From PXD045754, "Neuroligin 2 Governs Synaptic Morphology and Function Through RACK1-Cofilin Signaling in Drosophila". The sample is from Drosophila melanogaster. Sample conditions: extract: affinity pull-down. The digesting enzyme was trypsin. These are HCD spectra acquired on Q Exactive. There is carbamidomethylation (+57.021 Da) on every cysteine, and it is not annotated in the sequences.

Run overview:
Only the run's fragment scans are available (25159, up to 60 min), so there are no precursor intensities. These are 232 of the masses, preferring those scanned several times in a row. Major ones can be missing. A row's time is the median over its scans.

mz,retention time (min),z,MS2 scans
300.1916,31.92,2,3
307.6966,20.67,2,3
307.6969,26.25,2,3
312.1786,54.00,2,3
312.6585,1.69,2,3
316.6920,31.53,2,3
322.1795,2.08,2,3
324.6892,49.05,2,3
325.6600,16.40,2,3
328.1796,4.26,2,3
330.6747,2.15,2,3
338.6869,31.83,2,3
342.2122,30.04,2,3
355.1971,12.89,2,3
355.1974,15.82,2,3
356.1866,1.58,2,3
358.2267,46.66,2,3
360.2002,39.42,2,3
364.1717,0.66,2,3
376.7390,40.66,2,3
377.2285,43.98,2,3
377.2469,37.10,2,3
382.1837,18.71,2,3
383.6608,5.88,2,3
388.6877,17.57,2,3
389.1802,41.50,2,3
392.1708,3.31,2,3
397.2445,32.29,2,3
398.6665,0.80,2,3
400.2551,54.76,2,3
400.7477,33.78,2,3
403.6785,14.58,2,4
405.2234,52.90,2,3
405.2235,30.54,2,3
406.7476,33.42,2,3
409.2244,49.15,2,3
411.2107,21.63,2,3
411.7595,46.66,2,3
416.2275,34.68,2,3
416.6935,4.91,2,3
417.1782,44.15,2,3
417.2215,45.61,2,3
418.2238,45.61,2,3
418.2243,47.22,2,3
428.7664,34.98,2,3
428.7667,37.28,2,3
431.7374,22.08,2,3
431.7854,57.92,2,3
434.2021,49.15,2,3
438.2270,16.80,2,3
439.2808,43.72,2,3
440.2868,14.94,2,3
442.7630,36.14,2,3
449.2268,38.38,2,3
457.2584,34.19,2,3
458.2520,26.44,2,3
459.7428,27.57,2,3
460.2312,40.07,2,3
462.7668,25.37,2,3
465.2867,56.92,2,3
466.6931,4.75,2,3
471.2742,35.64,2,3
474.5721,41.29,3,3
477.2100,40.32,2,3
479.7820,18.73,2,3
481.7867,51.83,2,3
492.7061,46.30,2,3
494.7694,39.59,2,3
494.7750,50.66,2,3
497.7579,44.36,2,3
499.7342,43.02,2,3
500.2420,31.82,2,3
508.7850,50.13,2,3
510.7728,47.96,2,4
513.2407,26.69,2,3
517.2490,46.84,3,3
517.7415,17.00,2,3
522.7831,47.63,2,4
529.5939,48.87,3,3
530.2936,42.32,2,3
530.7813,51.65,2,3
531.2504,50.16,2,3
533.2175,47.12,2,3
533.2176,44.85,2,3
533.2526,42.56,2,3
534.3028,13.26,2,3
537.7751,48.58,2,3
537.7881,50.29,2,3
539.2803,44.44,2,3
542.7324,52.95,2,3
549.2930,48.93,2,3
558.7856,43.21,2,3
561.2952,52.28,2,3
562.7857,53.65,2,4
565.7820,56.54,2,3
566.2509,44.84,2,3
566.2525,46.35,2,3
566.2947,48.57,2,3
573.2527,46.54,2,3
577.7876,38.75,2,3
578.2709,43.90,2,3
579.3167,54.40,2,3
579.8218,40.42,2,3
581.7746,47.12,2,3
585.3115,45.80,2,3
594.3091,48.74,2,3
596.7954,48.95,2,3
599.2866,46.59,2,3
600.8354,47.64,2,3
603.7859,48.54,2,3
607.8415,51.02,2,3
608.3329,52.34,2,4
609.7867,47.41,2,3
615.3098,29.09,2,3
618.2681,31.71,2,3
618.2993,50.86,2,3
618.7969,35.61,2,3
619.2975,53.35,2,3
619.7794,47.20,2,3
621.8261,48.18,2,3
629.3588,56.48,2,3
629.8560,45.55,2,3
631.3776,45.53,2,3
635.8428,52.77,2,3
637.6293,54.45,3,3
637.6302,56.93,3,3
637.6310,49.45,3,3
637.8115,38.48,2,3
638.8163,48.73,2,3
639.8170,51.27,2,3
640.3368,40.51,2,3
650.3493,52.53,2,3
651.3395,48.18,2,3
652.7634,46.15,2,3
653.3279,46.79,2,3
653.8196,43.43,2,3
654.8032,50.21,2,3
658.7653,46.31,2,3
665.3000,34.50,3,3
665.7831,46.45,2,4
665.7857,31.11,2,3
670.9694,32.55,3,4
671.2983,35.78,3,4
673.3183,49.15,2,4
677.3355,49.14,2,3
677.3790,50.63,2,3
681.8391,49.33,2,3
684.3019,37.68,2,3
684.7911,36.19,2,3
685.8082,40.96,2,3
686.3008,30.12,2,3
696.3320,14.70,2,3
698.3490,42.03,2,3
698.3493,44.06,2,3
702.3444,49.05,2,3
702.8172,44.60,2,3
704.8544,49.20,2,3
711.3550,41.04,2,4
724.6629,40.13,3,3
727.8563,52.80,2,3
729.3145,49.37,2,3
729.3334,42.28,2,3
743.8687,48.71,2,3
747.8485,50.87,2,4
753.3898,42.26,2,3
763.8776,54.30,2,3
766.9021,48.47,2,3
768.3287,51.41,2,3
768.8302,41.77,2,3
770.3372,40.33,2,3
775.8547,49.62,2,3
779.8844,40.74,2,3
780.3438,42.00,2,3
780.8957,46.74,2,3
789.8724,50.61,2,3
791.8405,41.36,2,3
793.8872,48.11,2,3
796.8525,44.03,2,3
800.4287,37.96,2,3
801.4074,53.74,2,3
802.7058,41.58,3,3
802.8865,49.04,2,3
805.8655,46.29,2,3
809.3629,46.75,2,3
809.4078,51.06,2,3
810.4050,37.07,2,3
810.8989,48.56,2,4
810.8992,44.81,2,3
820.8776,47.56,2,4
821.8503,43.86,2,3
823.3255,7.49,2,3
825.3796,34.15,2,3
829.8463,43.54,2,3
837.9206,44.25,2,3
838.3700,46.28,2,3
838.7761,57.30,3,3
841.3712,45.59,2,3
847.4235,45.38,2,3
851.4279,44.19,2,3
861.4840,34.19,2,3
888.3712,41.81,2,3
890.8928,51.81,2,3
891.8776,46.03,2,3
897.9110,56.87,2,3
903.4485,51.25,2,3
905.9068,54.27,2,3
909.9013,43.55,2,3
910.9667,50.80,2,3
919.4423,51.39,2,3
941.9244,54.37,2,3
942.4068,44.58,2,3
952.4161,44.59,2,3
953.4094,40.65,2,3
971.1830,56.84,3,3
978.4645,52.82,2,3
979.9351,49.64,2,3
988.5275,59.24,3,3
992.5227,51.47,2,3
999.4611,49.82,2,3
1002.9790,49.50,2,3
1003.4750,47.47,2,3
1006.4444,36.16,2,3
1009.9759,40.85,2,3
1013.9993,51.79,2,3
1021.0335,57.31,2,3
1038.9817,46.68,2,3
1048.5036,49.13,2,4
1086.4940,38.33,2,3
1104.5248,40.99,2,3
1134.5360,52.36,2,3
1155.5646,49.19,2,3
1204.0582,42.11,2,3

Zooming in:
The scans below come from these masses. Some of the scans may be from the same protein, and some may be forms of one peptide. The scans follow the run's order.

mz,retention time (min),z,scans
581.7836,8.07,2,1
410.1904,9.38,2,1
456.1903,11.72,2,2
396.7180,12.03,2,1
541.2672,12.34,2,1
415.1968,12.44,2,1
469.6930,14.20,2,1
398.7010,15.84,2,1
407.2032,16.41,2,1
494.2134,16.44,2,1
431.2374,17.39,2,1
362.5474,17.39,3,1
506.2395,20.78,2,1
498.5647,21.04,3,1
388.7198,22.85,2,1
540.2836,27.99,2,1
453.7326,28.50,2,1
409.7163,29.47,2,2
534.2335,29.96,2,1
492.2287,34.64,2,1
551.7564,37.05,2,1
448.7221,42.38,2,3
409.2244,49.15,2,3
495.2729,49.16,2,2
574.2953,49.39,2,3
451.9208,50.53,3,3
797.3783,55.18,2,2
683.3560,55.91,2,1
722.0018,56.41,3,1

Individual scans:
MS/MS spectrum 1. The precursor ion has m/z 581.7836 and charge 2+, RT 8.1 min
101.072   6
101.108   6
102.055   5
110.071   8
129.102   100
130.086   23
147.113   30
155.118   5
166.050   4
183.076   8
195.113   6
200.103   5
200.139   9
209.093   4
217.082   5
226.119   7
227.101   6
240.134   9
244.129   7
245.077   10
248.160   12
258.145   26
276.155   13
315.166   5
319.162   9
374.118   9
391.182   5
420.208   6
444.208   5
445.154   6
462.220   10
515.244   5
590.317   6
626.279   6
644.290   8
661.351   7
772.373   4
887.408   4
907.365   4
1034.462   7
Candidates, best first:
* KDEEAKADEK: confident, 99%
Fragment assignments: {"147.113": "y1", "276.155": "y2", "391.182": "y3", "462.220": "y4", "590.317": "y5", "661.351": "y6", "1034.462": "y9", "244.129": "b2", "887.408": "b8", "444.208": "b8 2+", "129.102": "y1-H2O", "130.086": "y1-NH3", "258.145": "y2-H2O", "226.119": "b2-H2O", "227.101": "b2-NH3", "101.108": "a1", "315.166": "internal-KAD", "374.118": "internal-DEE", "445.154": "internal-DEEA", "102.055": "imm E"}

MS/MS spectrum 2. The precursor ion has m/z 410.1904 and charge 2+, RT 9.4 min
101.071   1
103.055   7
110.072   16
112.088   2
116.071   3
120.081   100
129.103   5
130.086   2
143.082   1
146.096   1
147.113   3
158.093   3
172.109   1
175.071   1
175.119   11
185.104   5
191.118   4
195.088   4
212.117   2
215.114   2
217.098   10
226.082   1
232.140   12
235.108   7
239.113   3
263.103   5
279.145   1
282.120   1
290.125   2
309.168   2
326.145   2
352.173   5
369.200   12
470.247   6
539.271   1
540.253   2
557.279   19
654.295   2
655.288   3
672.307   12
Candidates, best first:
* FDSTHGR: confident, 99%
Fragment assignments: {"175.119": "y1", "232.140": "y2", "369.200": "y3", "470.247": "y4", "557.279": "y5", "279.145": "y5 2+", "672.307": "y6", "263.103": "b2", "158.093": "y1-NH3", "215.114": "y2-NH3", "352.173": "y3-NH3", "539.271": "y5-H2O", "540.253": "y5-NH3", "654.295": "y6-H2O", "235.108": "a2", "195.088": "internal-HG", "239.113": "internal-TH", "326.145": "internal-STH", "110.072": "imm H", "112.088": "imm R-NH3", "120.081": "imm F"}

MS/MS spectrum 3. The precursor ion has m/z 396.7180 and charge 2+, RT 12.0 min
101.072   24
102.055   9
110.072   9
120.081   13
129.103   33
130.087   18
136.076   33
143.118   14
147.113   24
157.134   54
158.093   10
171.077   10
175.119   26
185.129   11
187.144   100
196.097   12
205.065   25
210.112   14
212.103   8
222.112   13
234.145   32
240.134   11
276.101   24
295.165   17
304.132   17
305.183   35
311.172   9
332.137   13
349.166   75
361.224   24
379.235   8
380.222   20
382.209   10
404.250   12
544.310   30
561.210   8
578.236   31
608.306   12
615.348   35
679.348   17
Candidates, best first:
* LAGM(+15.99)VASK: confident, 99%
Fragment assignments: {"147.113": "y1", "234.145": "y2", "305.183": "y3", "404.250": "y4", "608.306": "y6", "679.348": "y7", "185.129": "b2", "129.103": "y1-H2O", "130.087": "y1-NH3", "544.310": "y6-CH4SO", "615.348": "y7-CH4SO", "157.134": "a2", "276.101": "internal-AGM(+15.99)", "304.132": "internal-GM(+15.99)V"}

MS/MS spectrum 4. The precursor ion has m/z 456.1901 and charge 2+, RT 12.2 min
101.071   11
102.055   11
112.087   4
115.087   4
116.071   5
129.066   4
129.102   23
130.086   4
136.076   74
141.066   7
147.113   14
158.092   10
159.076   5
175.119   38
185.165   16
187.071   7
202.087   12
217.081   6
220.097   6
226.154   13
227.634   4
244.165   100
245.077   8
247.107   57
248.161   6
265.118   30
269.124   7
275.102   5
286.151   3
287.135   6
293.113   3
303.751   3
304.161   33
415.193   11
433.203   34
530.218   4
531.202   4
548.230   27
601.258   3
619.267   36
Candidates, best first:
* EYADEER: confident, 99%
Fragment assignments: {"175.119": "y1", "304.161": "y2", "433.203": "y3", "548.230": "y4", "619.267": "y5", "293.113": "b2", "158.092": "y1-NH3", "286.151": "y2-H2O", "287.135": "y2-NH3", "415.193": "y3-H2O", "530.218": "y4-H2O", "531.202": "y4-NH3", "601.258": "y5-H2O", "275.102": "b2-H2O", "102.055": "a1", "265.118": "a2", "159.076": "internal-AD-CO", "187.071": "internal-AD", "217.081": "internal-DE-CO", "245.077": "internal-DE", "112.087": "imm R-NH3", "136.076": "imm Y"}

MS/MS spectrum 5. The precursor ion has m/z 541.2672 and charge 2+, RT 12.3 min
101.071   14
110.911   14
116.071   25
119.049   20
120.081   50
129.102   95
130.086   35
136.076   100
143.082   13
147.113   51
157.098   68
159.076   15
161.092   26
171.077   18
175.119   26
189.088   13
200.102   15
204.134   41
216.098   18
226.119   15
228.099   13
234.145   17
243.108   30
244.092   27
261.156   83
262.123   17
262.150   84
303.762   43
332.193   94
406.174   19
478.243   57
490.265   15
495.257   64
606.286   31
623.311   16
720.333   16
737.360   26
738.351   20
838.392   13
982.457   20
Candidates, best first:
* VGSTNQYAGGK: confident, 99%
Fragment assignments: {"147.113": "y1", "204.134": "y2", "261.156": "y3", "332.193": "y4", "495.257": "y5", "623.311": "y6", "737.360": "y7", "982.457": "y10", "157.098": "b2", "130.086": "y1-NH3", "606.286": "y6-NH3", "720.333": "y7-NH3", "226.119": "b3-H2O", "129.102": "a2", "161.092": "internal-ST-CO", "171.077": "internal-ST-H2O", "189.088": "internal-ST", "216.098": "internal-TN", "243.108": "internal-NQ", "406.174": "internal-NQY", "101.071": "imm Q", "136.076": "imm Y"}

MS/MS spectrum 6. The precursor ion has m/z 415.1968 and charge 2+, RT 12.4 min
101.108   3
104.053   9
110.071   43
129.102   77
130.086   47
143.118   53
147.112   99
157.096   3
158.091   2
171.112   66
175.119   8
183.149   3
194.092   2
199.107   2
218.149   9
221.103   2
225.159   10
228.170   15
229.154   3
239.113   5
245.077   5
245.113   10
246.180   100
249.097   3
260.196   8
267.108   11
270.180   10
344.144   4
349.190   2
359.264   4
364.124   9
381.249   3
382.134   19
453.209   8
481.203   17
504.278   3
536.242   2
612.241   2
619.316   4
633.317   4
Candidates, best first:
* HEDVMAK: confident, 99%
Fragment assignments: {"147.112": "y1", "218.149": "y2", "349.190": "y3", "267.108": "b2", "382.134": "b3", "481.203": "b4", "612.241": "b5", "129.102": "y1-H2O", "130.086": "y1-NH3", "249.097": "b2-H2O", "364.124": "b3-H2O", "239.113": "a2", "453.209": "a4", "344.144": "internal-EDV", "101.108": "imm K", "104.053": "imm M", "110.071": "imm H"}

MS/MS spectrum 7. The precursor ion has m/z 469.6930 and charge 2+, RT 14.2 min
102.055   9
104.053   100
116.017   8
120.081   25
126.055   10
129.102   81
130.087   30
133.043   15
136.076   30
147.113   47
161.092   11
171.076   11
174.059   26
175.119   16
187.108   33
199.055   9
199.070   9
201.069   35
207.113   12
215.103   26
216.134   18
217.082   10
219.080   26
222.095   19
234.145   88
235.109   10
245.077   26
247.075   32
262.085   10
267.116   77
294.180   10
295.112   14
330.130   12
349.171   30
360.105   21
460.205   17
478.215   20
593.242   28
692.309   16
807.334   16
Candidates, best first:
* MDVDEDSK: confident, 99%
Fragment assignments: {"147.113": "y1", "234.145": "y2", "349.171": "y3", "478.215": "y4", "593.242": "y5", "692.309": "y6", "807.334": "y7", "247.075": "b2", "129.102": "y1-H2O", "130.087": "y1-NH3", "216.134": "y2-H2O", "460.205": "y4-H2O", "219.080": "a2", "187.108": "internal-DV-CO", "215.103": "internal-DV", "217.082": "internal-DE-CO", "245.077": "internal-DE", "330.130": "internal-DVD", "360.105": "internal-DED", "102.055": "imm E", "104.053": "imm M"}

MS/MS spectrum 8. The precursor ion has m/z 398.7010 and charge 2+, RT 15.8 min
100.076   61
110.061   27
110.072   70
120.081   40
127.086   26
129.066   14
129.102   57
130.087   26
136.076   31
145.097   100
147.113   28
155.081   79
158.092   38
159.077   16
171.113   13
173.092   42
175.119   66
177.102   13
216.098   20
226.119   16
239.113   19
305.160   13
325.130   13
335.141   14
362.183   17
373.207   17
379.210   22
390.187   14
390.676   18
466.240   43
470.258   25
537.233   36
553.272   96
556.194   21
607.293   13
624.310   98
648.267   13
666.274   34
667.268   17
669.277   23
Candidates, best first:
* ATASSGFR: confident, 99%
Fragment assignments: {"175.119": "y1", "379.210": "y3", "466.240": "y4", "553.272": "y5", "624.310": "y6", "173.092": "b2", "158.092": "y1-NH3", "305.160": "y2-NH3", "362.183": "y3-NH3", "155.081": "b2-H2O", "226.119": "b3-H2O", "145.097": "a2", "390.187": "parent-NH3 2+", "159.077": "internal-AS", "120.081": "imm F"}

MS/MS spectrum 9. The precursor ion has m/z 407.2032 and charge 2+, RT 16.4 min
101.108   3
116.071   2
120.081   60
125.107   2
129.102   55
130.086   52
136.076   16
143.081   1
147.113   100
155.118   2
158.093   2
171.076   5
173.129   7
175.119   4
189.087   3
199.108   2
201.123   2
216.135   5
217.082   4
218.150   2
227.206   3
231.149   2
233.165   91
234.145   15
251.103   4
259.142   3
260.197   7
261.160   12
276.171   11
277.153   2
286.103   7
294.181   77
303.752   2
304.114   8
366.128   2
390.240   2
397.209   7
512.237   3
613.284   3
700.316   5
Candidates, best first:
* LSTDYSK: confident, 99%
Fragment assignments: {"147.113": "y1", "234.145": "y2", "397.209": "y3", "512.237": "y4", "613.284": "y5", "700.316": "y6", "201.123": "b2", "129.102": "y1-H2O", "130.086": "y1-NH3", "216.135": "y2-H2O", "173.129": "a2", "286.103": "internal-STD-H2O", "304.114": "internal-STD", "366.128": "internal-DYS", "101.108": "imm K", "136.076": "imm Y"}

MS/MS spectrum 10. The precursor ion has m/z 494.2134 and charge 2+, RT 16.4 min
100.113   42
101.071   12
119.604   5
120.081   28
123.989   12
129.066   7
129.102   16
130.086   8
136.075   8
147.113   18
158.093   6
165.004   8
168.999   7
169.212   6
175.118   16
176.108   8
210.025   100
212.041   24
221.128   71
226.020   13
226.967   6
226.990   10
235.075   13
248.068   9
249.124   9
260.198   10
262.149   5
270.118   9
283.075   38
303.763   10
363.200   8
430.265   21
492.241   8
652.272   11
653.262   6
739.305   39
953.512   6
Candidates, best first:
* TFSCETSR: confident, 99%
Fragment assignments: {"175.118": "y1", "262.149": "y2", "363.200": "y3", "492.241": "y4", "652.272": "y5", "739.305": "y6", "249.124": "b2", "158.093": "y1-NH3", "221.128": "a2", "120.081": "imm F"}

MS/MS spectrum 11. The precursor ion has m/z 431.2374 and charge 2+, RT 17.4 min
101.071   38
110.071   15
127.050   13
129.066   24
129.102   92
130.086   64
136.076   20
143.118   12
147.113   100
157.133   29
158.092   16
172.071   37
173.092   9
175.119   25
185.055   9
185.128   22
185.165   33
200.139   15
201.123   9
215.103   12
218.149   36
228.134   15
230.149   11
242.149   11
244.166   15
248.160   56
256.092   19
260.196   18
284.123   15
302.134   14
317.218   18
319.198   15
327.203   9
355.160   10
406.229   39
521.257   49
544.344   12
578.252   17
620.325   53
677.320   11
Candidates, best first:
* GAIVDSATK: confident, 99%
Fragment assignments: {"147.113": "y1", "248.160": "y2", "319.198": "y3", "406.229": "y4", "521.257": "y5", "620.325": "y6", "129.066": "b2", "242.149": "b3", "129.102": "y1-H2O", "130.086": "y1-NH3", "230.149": "y2-H2O", "101.071": "a2", "157.133": "internal-AI-CO", "173.092": "internal-AT", "185.128": "internal-AI", "215.103": "internal-VD", "284.123": "internal-VDS-H2O", "302.134": "internal-VDS"}

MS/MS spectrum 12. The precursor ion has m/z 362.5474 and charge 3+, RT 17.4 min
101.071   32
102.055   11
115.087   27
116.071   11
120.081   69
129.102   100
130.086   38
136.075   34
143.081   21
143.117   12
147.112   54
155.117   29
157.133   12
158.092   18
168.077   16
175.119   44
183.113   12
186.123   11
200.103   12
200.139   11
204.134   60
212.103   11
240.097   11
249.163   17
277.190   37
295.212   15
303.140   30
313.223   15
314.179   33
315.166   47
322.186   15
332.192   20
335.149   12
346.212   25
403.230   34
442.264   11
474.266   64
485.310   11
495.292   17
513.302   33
Candidates, best first:
* KAIEAVAAQGK: confident, 99%
Fragment assignments: {"147.112": "y1", "204.134": "y2", "332.192": "y3", "403.230": "y4", "474.266": "y5", "200.139": "b2", "313.223": "b3", "442.264": "b4", "513.302": "b5", "129.102": "y1-H2O", "130.086": "y1-NH3", "186.123": "y2-H2O", "315.166": "y3-NH3", "314.179": "y7-NH3 2+", "183.113": "b2-NH3", "295.212": "b3-H2O", "495.292": "b5-H2O", "485.310": "a5", "115.087": "internal-AA-CO", "143.081": "internal-AA", "200.103": "internal-AQ", "101.071": "imm Q", "102.055": "imm E"}

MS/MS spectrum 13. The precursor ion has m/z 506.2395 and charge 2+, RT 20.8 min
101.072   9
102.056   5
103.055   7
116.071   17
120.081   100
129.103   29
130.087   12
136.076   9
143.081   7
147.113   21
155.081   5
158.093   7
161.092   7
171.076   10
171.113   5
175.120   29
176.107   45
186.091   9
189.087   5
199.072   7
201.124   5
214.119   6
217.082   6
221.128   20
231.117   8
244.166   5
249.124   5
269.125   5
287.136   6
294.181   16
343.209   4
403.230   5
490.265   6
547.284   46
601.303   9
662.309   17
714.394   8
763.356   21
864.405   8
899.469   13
Candidates, best first:
* FTTDGSVER: confident, 99%
Fragment assignments: {"175.120": "y1", "403.230": "y3", "490.265": "y4", "547.284": "y5", "662.309": "y6", "763.356": "y7", "864.405": "y8", "249.124": "b2", "158.093": "y1-NH3", "287.136": "y2-NH3", "231.117": "b2-H2O", "221.128": "a2", "189.087": "internal-TD-CO", "199.072": "internal-TD-H2O", "217.082": "internal-TD", "102.056": "imm E", "120.081": "imm F"}

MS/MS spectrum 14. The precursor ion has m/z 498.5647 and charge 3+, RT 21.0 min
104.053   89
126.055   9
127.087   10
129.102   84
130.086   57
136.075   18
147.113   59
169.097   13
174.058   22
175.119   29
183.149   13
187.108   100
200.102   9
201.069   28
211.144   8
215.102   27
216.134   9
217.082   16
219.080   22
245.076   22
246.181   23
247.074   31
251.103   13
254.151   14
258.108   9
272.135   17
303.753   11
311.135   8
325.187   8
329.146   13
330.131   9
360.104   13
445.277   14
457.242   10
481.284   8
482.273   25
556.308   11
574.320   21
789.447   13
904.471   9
Compared with scan 7, this peptide measures about 555.30 Da heavier. Shared peaks include scan 7's b2 and y1. Shifted by that mass: that scan's y2 to 789.447 (y8 here), y3 to 904.471 (y9 here).
Candidates, best first:
* MDVDEDSKEGAAVK: confident, 99%
Fragment assignments: {"147.113": "y1", "246.181": "y2", "445.277": "y5", "574.320": "y6", "789.447": "y8", "904.471": "y9", "247.074": "b2", "129.102": "y1-H2O", "130.086": "y1-NH3", "556.308": "y6-H2O", "219.080": "a2", "200.102": "internal-GAA", "258.108": "internal-EGA", "329.146": "internal-EGAA", "330.131": "internal-DVD", "360.104": "internal-DED", "104.053": "imm M"}

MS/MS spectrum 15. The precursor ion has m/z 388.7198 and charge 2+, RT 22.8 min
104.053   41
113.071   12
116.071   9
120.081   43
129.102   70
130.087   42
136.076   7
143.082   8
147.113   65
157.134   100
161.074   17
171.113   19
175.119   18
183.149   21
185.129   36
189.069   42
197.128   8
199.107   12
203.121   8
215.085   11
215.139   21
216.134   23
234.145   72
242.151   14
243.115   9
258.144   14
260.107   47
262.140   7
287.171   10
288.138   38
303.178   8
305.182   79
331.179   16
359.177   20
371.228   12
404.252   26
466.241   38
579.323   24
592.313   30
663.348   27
Compared with scan 3, the neutral mass is about 16.00 Da lighter. The peaks in common include that scan's b2, y1, y2, y3 and y4. Shifted by that mass: that scan's y6 to 592.313, y7 to 663.348.
Candidates, best first:
* LAGMVASK: confident, 99%
Fragment assignments: {"147.113": "y1", "234.145": "y2", "305.182": "y3", "404.252": "y4", "592.313": "y6", "663.348": "y7", "185.129": "b2", "242.151": "b3", "129.102": "y1-H2O", "130.087": "y1-NH3", "216.134": "y2-H2O", "287.171": "y3-H2O", "157.134": "a2", "161.074": "internal-GM-CO", "171.113": "internal-VA", "189.069": "internal-GM", "258.144": "internal-VAS", "260.107": "internal-AGM", "288.138": "internal-GMV", "359.177": "internal-AGMV", "104.053": "imm M"}

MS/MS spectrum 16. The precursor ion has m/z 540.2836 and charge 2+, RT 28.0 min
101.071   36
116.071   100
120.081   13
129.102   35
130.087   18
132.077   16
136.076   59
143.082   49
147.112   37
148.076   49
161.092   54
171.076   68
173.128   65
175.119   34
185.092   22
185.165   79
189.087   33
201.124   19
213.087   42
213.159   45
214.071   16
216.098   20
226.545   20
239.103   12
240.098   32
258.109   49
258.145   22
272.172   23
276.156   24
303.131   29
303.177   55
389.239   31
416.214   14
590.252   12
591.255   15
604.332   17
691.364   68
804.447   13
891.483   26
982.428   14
Candidates, best first:
* STSISSQLEK: confident, 99%
Fragment assignments: {"147.112": "y1", "276.156": "y2", "389.239": "y3", "604.332": "y5", "691.364": "y6", "804.447": "y7", "891.483": "y8", "189.087": "b2", "129.102": "y1-H2O", "130.087": "y1-NH3", "258.145": "y2-H2O", "171.076": "b2-H2O", "258.109": "b3-H2O", "161.092": "a2", "303.131": "internal-SSQ", "416.214": "internal-ISSQ", "101.071": "imm Q"}

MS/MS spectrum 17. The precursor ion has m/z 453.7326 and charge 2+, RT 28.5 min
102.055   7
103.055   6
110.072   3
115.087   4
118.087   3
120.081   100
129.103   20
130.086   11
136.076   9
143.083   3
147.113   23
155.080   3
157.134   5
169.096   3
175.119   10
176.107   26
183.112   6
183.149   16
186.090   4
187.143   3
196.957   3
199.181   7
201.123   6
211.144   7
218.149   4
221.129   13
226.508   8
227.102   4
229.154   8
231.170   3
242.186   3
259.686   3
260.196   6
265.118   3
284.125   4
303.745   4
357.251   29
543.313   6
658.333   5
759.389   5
Candidates, best first:
* FTDGEPLK: confident, 99%
Fragment assignments: {"147.113": "y1", "260.196": "y2", "357.251": "y3", "543.313": "y5", "658.333": "y6", "759.389": "y7", "129.103": "y1-H2O", "130.086": "y1-NH3", "242.186": "y2-H2O", "221.129": "a2", "183.149": "internal-PL-CO", "211.144": "internal-PL", "227.102": "internal-EP", "284.125": "internal-GEP", "102.055": "imm E", "120.081": "imm F"}

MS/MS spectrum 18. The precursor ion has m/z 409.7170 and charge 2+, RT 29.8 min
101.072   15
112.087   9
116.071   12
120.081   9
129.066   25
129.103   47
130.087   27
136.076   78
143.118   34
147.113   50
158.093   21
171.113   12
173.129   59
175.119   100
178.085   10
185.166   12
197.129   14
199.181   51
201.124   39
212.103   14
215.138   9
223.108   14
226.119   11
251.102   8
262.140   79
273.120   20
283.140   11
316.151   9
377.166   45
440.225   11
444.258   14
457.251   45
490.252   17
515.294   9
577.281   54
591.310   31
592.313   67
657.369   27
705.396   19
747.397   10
Candidates, best first:
* AGISLN(+0.98)DK: confident, 99%
Fragment assignments: {"147.113": "y1", "262.140": "y2", "377.166": "y3", "490.252": "y4", "577.281": "y5", "747.397": "y7", "129.066": "b2", "129.103": "y1-H2O", "130.087": "y1-NH3", "101.072": "a2", "316.151": "internal-SLN(+0.98)"}

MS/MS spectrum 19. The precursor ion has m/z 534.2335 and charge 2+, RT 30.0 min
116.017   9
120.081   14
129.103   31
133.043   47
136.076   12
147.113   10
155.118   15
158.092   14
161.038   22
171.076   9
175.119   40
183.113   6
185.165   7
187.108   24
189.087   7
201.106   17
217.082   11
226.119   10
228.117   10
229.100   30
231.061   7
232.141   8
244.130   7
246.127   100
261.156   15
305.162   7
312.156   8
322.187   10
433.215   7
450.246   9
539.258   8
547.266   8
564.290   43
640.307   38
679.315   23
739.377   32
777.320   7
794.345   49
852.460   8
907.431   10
Candidates, best first:
* CLDDNQFR: confident, 99%
Fragment assignments: {"175.119": "y1", "322.187": "y2", "450.246": "y3", "564.290": "y4", "679.315": "y5", "794.345": "y6", "907.431": "y7", "158.092": "y1-NH3", "305.162": "y2-NH3", "433.215": "y3-NH3", "547.266": "y4-NH3", "777.320": "y6-NH3", "133.043": "a1", "246.127": "a2", "231.061": "internal-DD", "120.081": "imm F"}

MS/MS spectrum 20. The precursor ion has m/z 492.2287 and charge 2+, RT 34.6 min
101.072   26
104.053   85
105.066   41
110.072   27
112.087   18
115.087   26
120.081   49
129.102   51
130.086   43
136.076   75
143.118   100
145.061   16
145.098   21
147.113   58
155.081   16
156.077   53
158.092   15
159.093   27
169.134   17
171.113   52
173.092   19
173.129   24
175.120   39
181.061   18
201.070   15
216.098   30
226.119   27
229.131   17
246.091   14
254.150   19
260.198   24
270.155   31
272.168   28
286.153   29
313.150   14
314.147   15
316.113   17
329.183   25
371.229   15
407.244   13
Candidates, best first:
* MNYEDAIK: probable, 90%
Fragment assignments: {"147.113": "y1", "260.198": "y2", "246.091": "b2", "129.102": "y1-H2O", "130.086": "y1-NH3", "316.113": "internal-EDA", "104.053": "imm M", "136.076": "imm Y"}

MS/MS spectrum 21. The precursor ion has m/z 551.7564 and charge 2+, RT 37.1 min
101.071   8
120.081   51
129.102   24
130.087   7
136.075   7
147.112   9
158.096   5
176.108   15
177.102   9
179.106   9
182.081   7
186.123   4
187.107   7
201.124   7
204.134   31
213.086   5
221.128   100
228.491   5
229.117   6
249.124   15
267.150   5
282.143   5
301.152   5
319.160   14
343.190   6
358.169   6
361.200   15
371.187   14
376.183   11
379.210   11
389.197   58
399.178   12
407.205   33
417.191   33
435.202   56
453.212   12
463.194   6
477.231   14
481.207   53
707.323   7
Candidates, best first:
* TFFTETGN(+0.98)GK: confident, 98%
Fragment assignments: {"147.112": "y1", "204.134": "y2", "319.160": "y3", "376.183": "y4", "477.231": "y5", "707.323": "y7", "249.124": "b2", "129.102": "y1-H2O", "130.087": "y1-NH3", "186.123": "y2-H2O", "187.107": "y2-NH3", "301.152": "y3-H2O", "358.169": "y4-H2O", "221.128": "a2", "120.081": "imm F"}

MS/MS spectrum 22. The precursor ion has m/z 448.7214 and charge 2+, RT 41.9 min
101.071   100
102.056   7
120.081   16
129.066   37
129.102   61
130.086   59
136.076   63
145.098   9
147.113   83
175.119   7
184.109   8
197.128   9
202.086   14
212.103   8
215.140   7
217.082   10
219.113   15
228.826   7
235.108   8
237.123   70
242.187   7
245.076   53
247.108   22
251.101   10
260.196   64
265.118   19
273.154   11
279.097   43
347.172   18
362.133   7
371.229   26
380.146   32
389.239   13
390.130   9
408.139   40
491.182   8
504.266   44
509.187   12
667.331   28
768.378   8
Candidates, best first:
* GATYDEIK: confident, 99%
Fragment assignments: {"147.113": "y1", "260.196": "y2", "389.239": "y3", "504.266": "y4", "667.331": "y5", "768.378": "y6", "129.066": "b2", "129.102": "y1-H2O", "130.086": "y1-NH3", "242.187": "y2-H2O", "371.229": "y3-H2O", "212.103": "b3-H2O", "101.071": "a2", "217.082": "internal-DE-CO", "237.123": "internal-TY-CO", "245.076": "internal-DE", "247.108": "internal-TY-H2O", "251.101": "internal-YD-CO", "265.118": "internal-TY", "279.097": "internal-YD", "362.133": "internal-TYD-H2O", "380.146": "internal-TYD", "390.130": "internal-YDE-H2O", "408.139": "internal-YDE", "509.187": "internal-TYDE", "102.056": "imm E", "136.076": "imm Y"}

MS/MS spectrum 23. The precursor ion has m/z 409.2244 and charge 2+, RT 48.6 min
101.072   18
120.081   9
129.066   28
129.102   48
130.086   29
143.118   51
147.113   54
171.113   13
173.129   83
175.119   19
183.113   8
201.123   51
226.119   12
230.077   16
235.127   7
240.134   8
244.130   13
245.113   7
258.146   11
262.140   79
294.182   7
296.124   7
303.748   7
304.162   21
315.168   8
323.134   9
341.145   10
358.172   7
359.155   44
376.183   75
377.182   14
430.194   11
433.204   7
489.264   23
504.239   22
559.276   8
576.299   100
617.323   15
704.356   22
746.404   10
Against scan 18, this peptide measures about 0.99 Da lighter. Recurring here: scan 18's b2, y1 and y2. Shifted by that mass: that scan's y3 to 376.183, y4 to 489.264, y5 to 576.299, y7 to 746.404.
Candidates, best first:
* AGISLNDK: confident, 99%
Fragment assignments: {"147.113": "y1", "262.140": "y2", "376.183": "y3", "489.264": "y4", "576.299": "y5", "746.404": "y7", "129.066": "b2", "129.102": "y1-H2O", "130.086": "y1-NH3", "244.130": "y2-H2O", "245.113": "y2-NH3", "358.172": "y3-H2O", "359.155": "y3-NH3", "559.276": "y5-NH3", "101.072": "a2", "143.118": "internal-GI-CO", "171.113": "internal-GI", "173.129": "internal-IS-CO", "183.113": "internal-IS-H2O", "201.123": "internal-IS", "230.077": "internal-ND", "240.134": "internal-GIS-H2O", "258.146": "internal-GIS", "315.168": "internal-SLN", "430.194": "internal-SLND"}

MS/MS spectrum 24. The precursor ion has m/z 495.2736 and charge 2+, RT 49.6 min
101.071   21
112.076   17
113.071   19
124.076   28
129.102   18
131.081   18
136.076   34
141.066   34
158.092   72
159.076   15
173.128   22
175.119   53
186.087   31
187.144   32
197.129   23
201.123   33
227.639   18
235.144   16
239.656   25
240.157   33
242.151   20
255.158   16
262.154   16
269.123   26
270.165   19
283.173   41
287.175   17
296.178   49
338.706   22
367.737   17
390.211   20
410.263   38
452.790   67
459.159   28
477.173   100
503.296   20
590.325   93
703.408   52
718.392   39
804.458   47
Candidates, best first:
* NATLSLQSR: confident, 99%
Fragment assignments: {"175.119": "y1", "262.154": "y2", "390.211": "y3", "503.296": "y4", "590.325": "y5", "703.408": "y6", "804.458": "y7", "186.087": "b2", "269.123": "b3-H2O", "158.092": "a2", "101.071": "imm Q"}

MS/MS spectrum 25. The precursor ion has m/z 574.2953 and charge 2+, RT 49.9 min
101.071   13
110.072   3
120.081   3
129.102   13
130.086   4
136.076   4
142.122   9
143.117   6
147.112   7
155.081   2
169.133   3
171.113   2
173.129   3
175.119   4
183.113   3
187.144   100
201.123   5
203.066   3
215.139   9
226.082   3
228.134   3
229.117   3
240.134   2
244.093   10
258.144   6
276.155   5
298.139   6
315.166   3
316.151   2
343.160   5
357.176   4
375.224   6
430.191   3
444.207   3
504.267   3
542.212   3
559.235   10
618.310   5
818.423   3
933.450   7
Candidates, best first:
* TIDSLNEVEK: confident, 99%
Fragment assignments: {"147.112": "y1", "276.155": "y2", "375.224": "y3", "504.267": "y4", "618.310": "y5", "818.423": "y7", "933.450": "y8", "215.139": "b2", "129.102": "y1-H2O", "130.086": "y1-NH3", "258.144": "y2-H2O", "187.144": "a2", "173.129": "internal-SL-CO", "183.113": "internal-SL-H2O", "201.123": "internal-SL", "203.066": "internal-DS", "226.082": "internal-NE-H2O", "228.134": "internal-LN", "229.117": "internal-ID", "244.093": "internal-NE", "298.139": "internal-IDS-H2O", "315.166": "internal-SLN", "316.151": "internal-IDS", "343.160": "internal-NEV", "357.176": "internal-LNE", "430.191": "internal-DSLN", "444.207": "internal-SLNE"}

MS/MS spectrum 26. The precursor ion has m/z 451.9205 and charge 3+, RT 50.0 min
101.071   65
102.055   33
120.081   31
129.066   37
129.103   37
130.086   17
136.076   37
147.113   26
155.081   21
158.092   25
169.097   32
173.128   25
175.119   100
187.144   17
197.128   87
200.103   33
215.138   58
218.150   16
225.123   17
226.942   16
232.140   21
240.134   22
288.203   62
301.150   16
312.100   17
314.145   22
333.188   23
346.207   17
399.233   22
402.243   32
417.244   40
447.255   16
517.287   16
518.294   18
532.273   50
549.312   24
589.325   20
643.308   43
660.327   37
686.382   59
Candidates, best first:
* GAAQNIIPAATGAAK: confident, 99%
Fragment assignments: {"147.113": "y1", "218.150": "y2", "346.207": "y4", "447.255": "y5", "518.294": "y6", "589.325": "y7", "686.382": "y8", "129.066": "b2", "200.103": "b3", "129.103": "y1-H2O", "130.086": "y1-NH3", "101.071": "a2", "240.134": "internal-PAA", "301.150": "internal-AATG", "314.145": "internal-AQN"}

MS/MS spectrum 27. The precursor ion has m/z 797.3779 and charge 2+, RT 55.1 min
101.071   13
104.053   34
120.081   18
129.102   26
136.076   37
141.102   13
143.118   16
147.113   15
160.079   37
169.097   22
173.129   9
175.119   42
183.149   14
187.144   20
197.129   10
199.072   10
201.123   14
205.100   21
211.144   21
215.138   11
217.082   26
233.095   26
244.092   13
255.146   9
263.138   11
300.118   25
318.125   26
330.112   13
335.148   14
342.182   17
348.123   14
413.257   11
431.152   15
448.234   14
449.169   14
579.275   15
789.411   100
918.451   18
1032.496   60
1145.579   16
Candidates, best first:
* MTDTINEPIMLCR: confident, 99%
Fragment assignments: {"175.119": "y1", "335.148": "y2", "448.234": "y3", "579.275": "y4", "789.411": "y6", "918.451": "y7", "1032.496": "y8", "1145.579": "y9", "233.095": "b2", "348.123": "b3", "449.169": "b4", "318.125": "y2-NH3", "330.112": "b3-H2O", "205.100": "a2", "183.149": "internal-PI-CO", "187.144": "internal-TI-CO", "197.129": "internal-TI-H2O", "199.072": "internal-TD-H2O", "211.144": "internal-PI", "215.138": "internal-TI", "217.082": "internal-TD", "244.092": "internal-NE", "342.182": "internal-PIM", "104.053": "imm M"}

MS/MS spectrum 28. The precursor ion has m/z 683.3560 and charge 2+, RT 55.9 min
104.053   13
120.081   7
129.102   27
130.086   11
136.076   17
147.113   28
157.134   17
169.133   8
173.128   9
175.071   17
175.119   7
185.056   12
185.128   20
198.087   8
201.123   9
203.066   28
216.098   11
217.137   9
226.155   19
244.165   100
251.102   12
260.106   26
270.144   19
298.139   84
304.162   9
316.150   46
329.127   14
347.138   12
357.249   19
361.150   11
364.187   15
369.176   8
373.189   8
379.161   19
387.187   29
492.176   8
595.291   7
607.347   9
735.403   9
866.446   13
Candidates, best first:
* DSLALMQSYLPK: confident, 99%
Fragment assignments: {"147.113": "y1", "244.165": "y2", "357.249": "y3", "607.347": "y5", "735.403": "y6", "866.446": "y7", "203.066": "b2", "316.150": "b3", "387.187": "b4", "129.102": "y1-H2O", "130.086": "y1-NH3", "226.155": "y2-H2O", "185.056": "b2-H2O", "298.139": "b3-H2O", "369.176": "b4-H2O", "175.071": "a2", "157.134": "internal-LA-CO", "173.128": "internal-SL-CO", "185.128": "internal-LA", "198.087": "internal-QS-H2O", "201.123": "internal-SL", "216.098": "internal-QS", "251.102": "internal-SY", "260.106": "internal-MQ", "329.127": "internal-MQS-H2O", "347.138": "internal-MQS", "361.150": "internal-QSY-H2O", "364.187": "internal-SYL", "373.189": "internal-LMQ", "379.161": "internal-QSY", "104.053": "imm M", "136.076": "imm Y"}

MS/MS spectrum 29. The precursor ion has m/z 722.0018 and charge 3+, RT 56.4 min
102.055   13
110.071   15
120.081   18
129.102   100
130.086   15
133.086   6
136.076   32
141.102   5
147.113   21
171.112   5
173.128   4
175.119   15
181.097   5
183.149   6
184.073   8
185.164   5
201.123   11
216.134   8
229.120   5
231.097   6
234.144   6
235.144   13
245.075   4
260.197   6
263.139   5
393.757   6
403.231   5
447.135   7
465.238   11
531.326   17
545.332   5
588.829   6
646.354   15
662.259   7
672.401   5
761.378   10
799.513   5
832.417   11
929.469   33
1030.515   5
Candidates, best first:
* SKSDEDITEETPADDKVER: confident, 99%
Fragment assignments: {"175.119": "y1", "403.231": "y3", "531.326": "y4", "646.354": "y5", "761.378": "y6", "832.417": "y7", "929.469": "y8", "465.238": "y8 2+", "1030.515": "y9", "216.134": "b2", "662.259": "b6", "447.135": "internal-SDED", "102.055": "imm E"}

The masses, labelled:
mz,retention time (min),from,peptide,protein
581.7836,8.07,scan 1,KDEEAKADEK,Rpn2
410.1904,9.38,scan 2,FDSTHGR,Gapdh1 (or a close relative)
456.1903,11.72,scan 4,EYADEER,Trap1
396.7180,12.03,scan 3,LAGM(+15.99)VASK,Rpn2
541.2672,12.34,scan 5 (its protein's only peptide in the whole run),VGSTNQYAGGK,sphe (rests on one peptide)
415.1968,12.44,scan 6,HEDVMAK,Rpn2
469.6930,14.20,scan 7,MDVDEDSK,Rpn2
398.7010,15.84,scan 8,ATASSGFR,uif
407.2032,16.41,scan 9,LSTDYSK,alphaTub67C
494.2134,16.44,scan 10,TFSCETSR,uif
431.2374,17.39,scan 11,GAIVDSATK,Ank2
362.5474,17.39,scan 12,KAIEAVAAQGK,Pglym78
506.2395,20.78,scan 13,FTTDGSVER,uif
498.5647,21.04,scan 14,MDVDEDSKEGAAVK,Rpn2
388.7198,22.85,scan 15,LAGMVASK,Rpn2
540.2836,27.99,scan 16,STSISSQLEK,"Uncharacterized protein, isoform C (A8DY95)"
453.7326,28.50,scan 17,FTDGEPLK,uif
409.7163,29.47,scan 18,AGISLN(+0.98)DK,Gapdh1 (or a close relative)
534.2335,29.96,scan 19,CLDDNQFR,Rpn2
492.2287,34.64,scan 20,MNYEDAIK,AsnRS
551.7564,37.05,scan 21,TFFTETGN(+0.98)GK,alphaTub67C
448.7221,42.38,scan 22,GATYDEIK,Gapdh1
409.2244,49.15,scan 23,AGISLNDK,Gapdh1 (or a close relative)
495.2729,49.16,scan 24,NATLSLQSR,Rpn2
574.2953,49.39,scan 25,TIDSLNEVEK,Rpn2
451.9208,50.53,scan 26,GAAQNIIPAATGAAK,Gapdh1
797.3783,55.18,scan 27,MTDTINEPIMLCR,AsnRS
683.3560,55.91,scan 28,DSLALMQSYLPK,Rpn2
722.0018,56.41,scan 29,SKSDEDITEETPADDKVER,Rpn2

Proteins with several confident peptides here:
- Scans 1, 3, 6, 7, 14, 15, 19, 24, 25, 28 and 29: 10 peptides of 26S proteasome non-ATPase regulatory subunit 1 (Rpn2, Q9V3P6). These scans cover residues 60-67, 141-148, 303-331, 433-444, 737-743, 759-767 and 869-892 of its 1020 residues.
- Scans 2, 18, 22, 23 and 26: 4 peptides of Glyceraldehyde-3-phosphate dehydrogenase 1 (Gapdh1, P07486). These scans cover residues 46-52, 198-212, 249-256 and 296-303 of its 332 residues. 2 of the peptides could also come from a close relative.
- Scans 8, 10, 13 and 17: 4 peptides of Uninflatable, isoform C (uif, E1JHA6). These scans cover residues 304-312, 1153-1160 and 1670-1685 of its 3589 residues.
- Scans 9 and 21: 2 peptides of Tubulin alpha-4 chain (alphaTub67C, P06606). These scans cover residues 62-71 and 168-174 of its 462 residues.
- Scans 20 and 27: 2 peptides of Asparagine--tRNA ligase, cytoplasmic (AsnRS, Q9V434). These scans cover residues 401-408 and 437-449 of its 558 residues.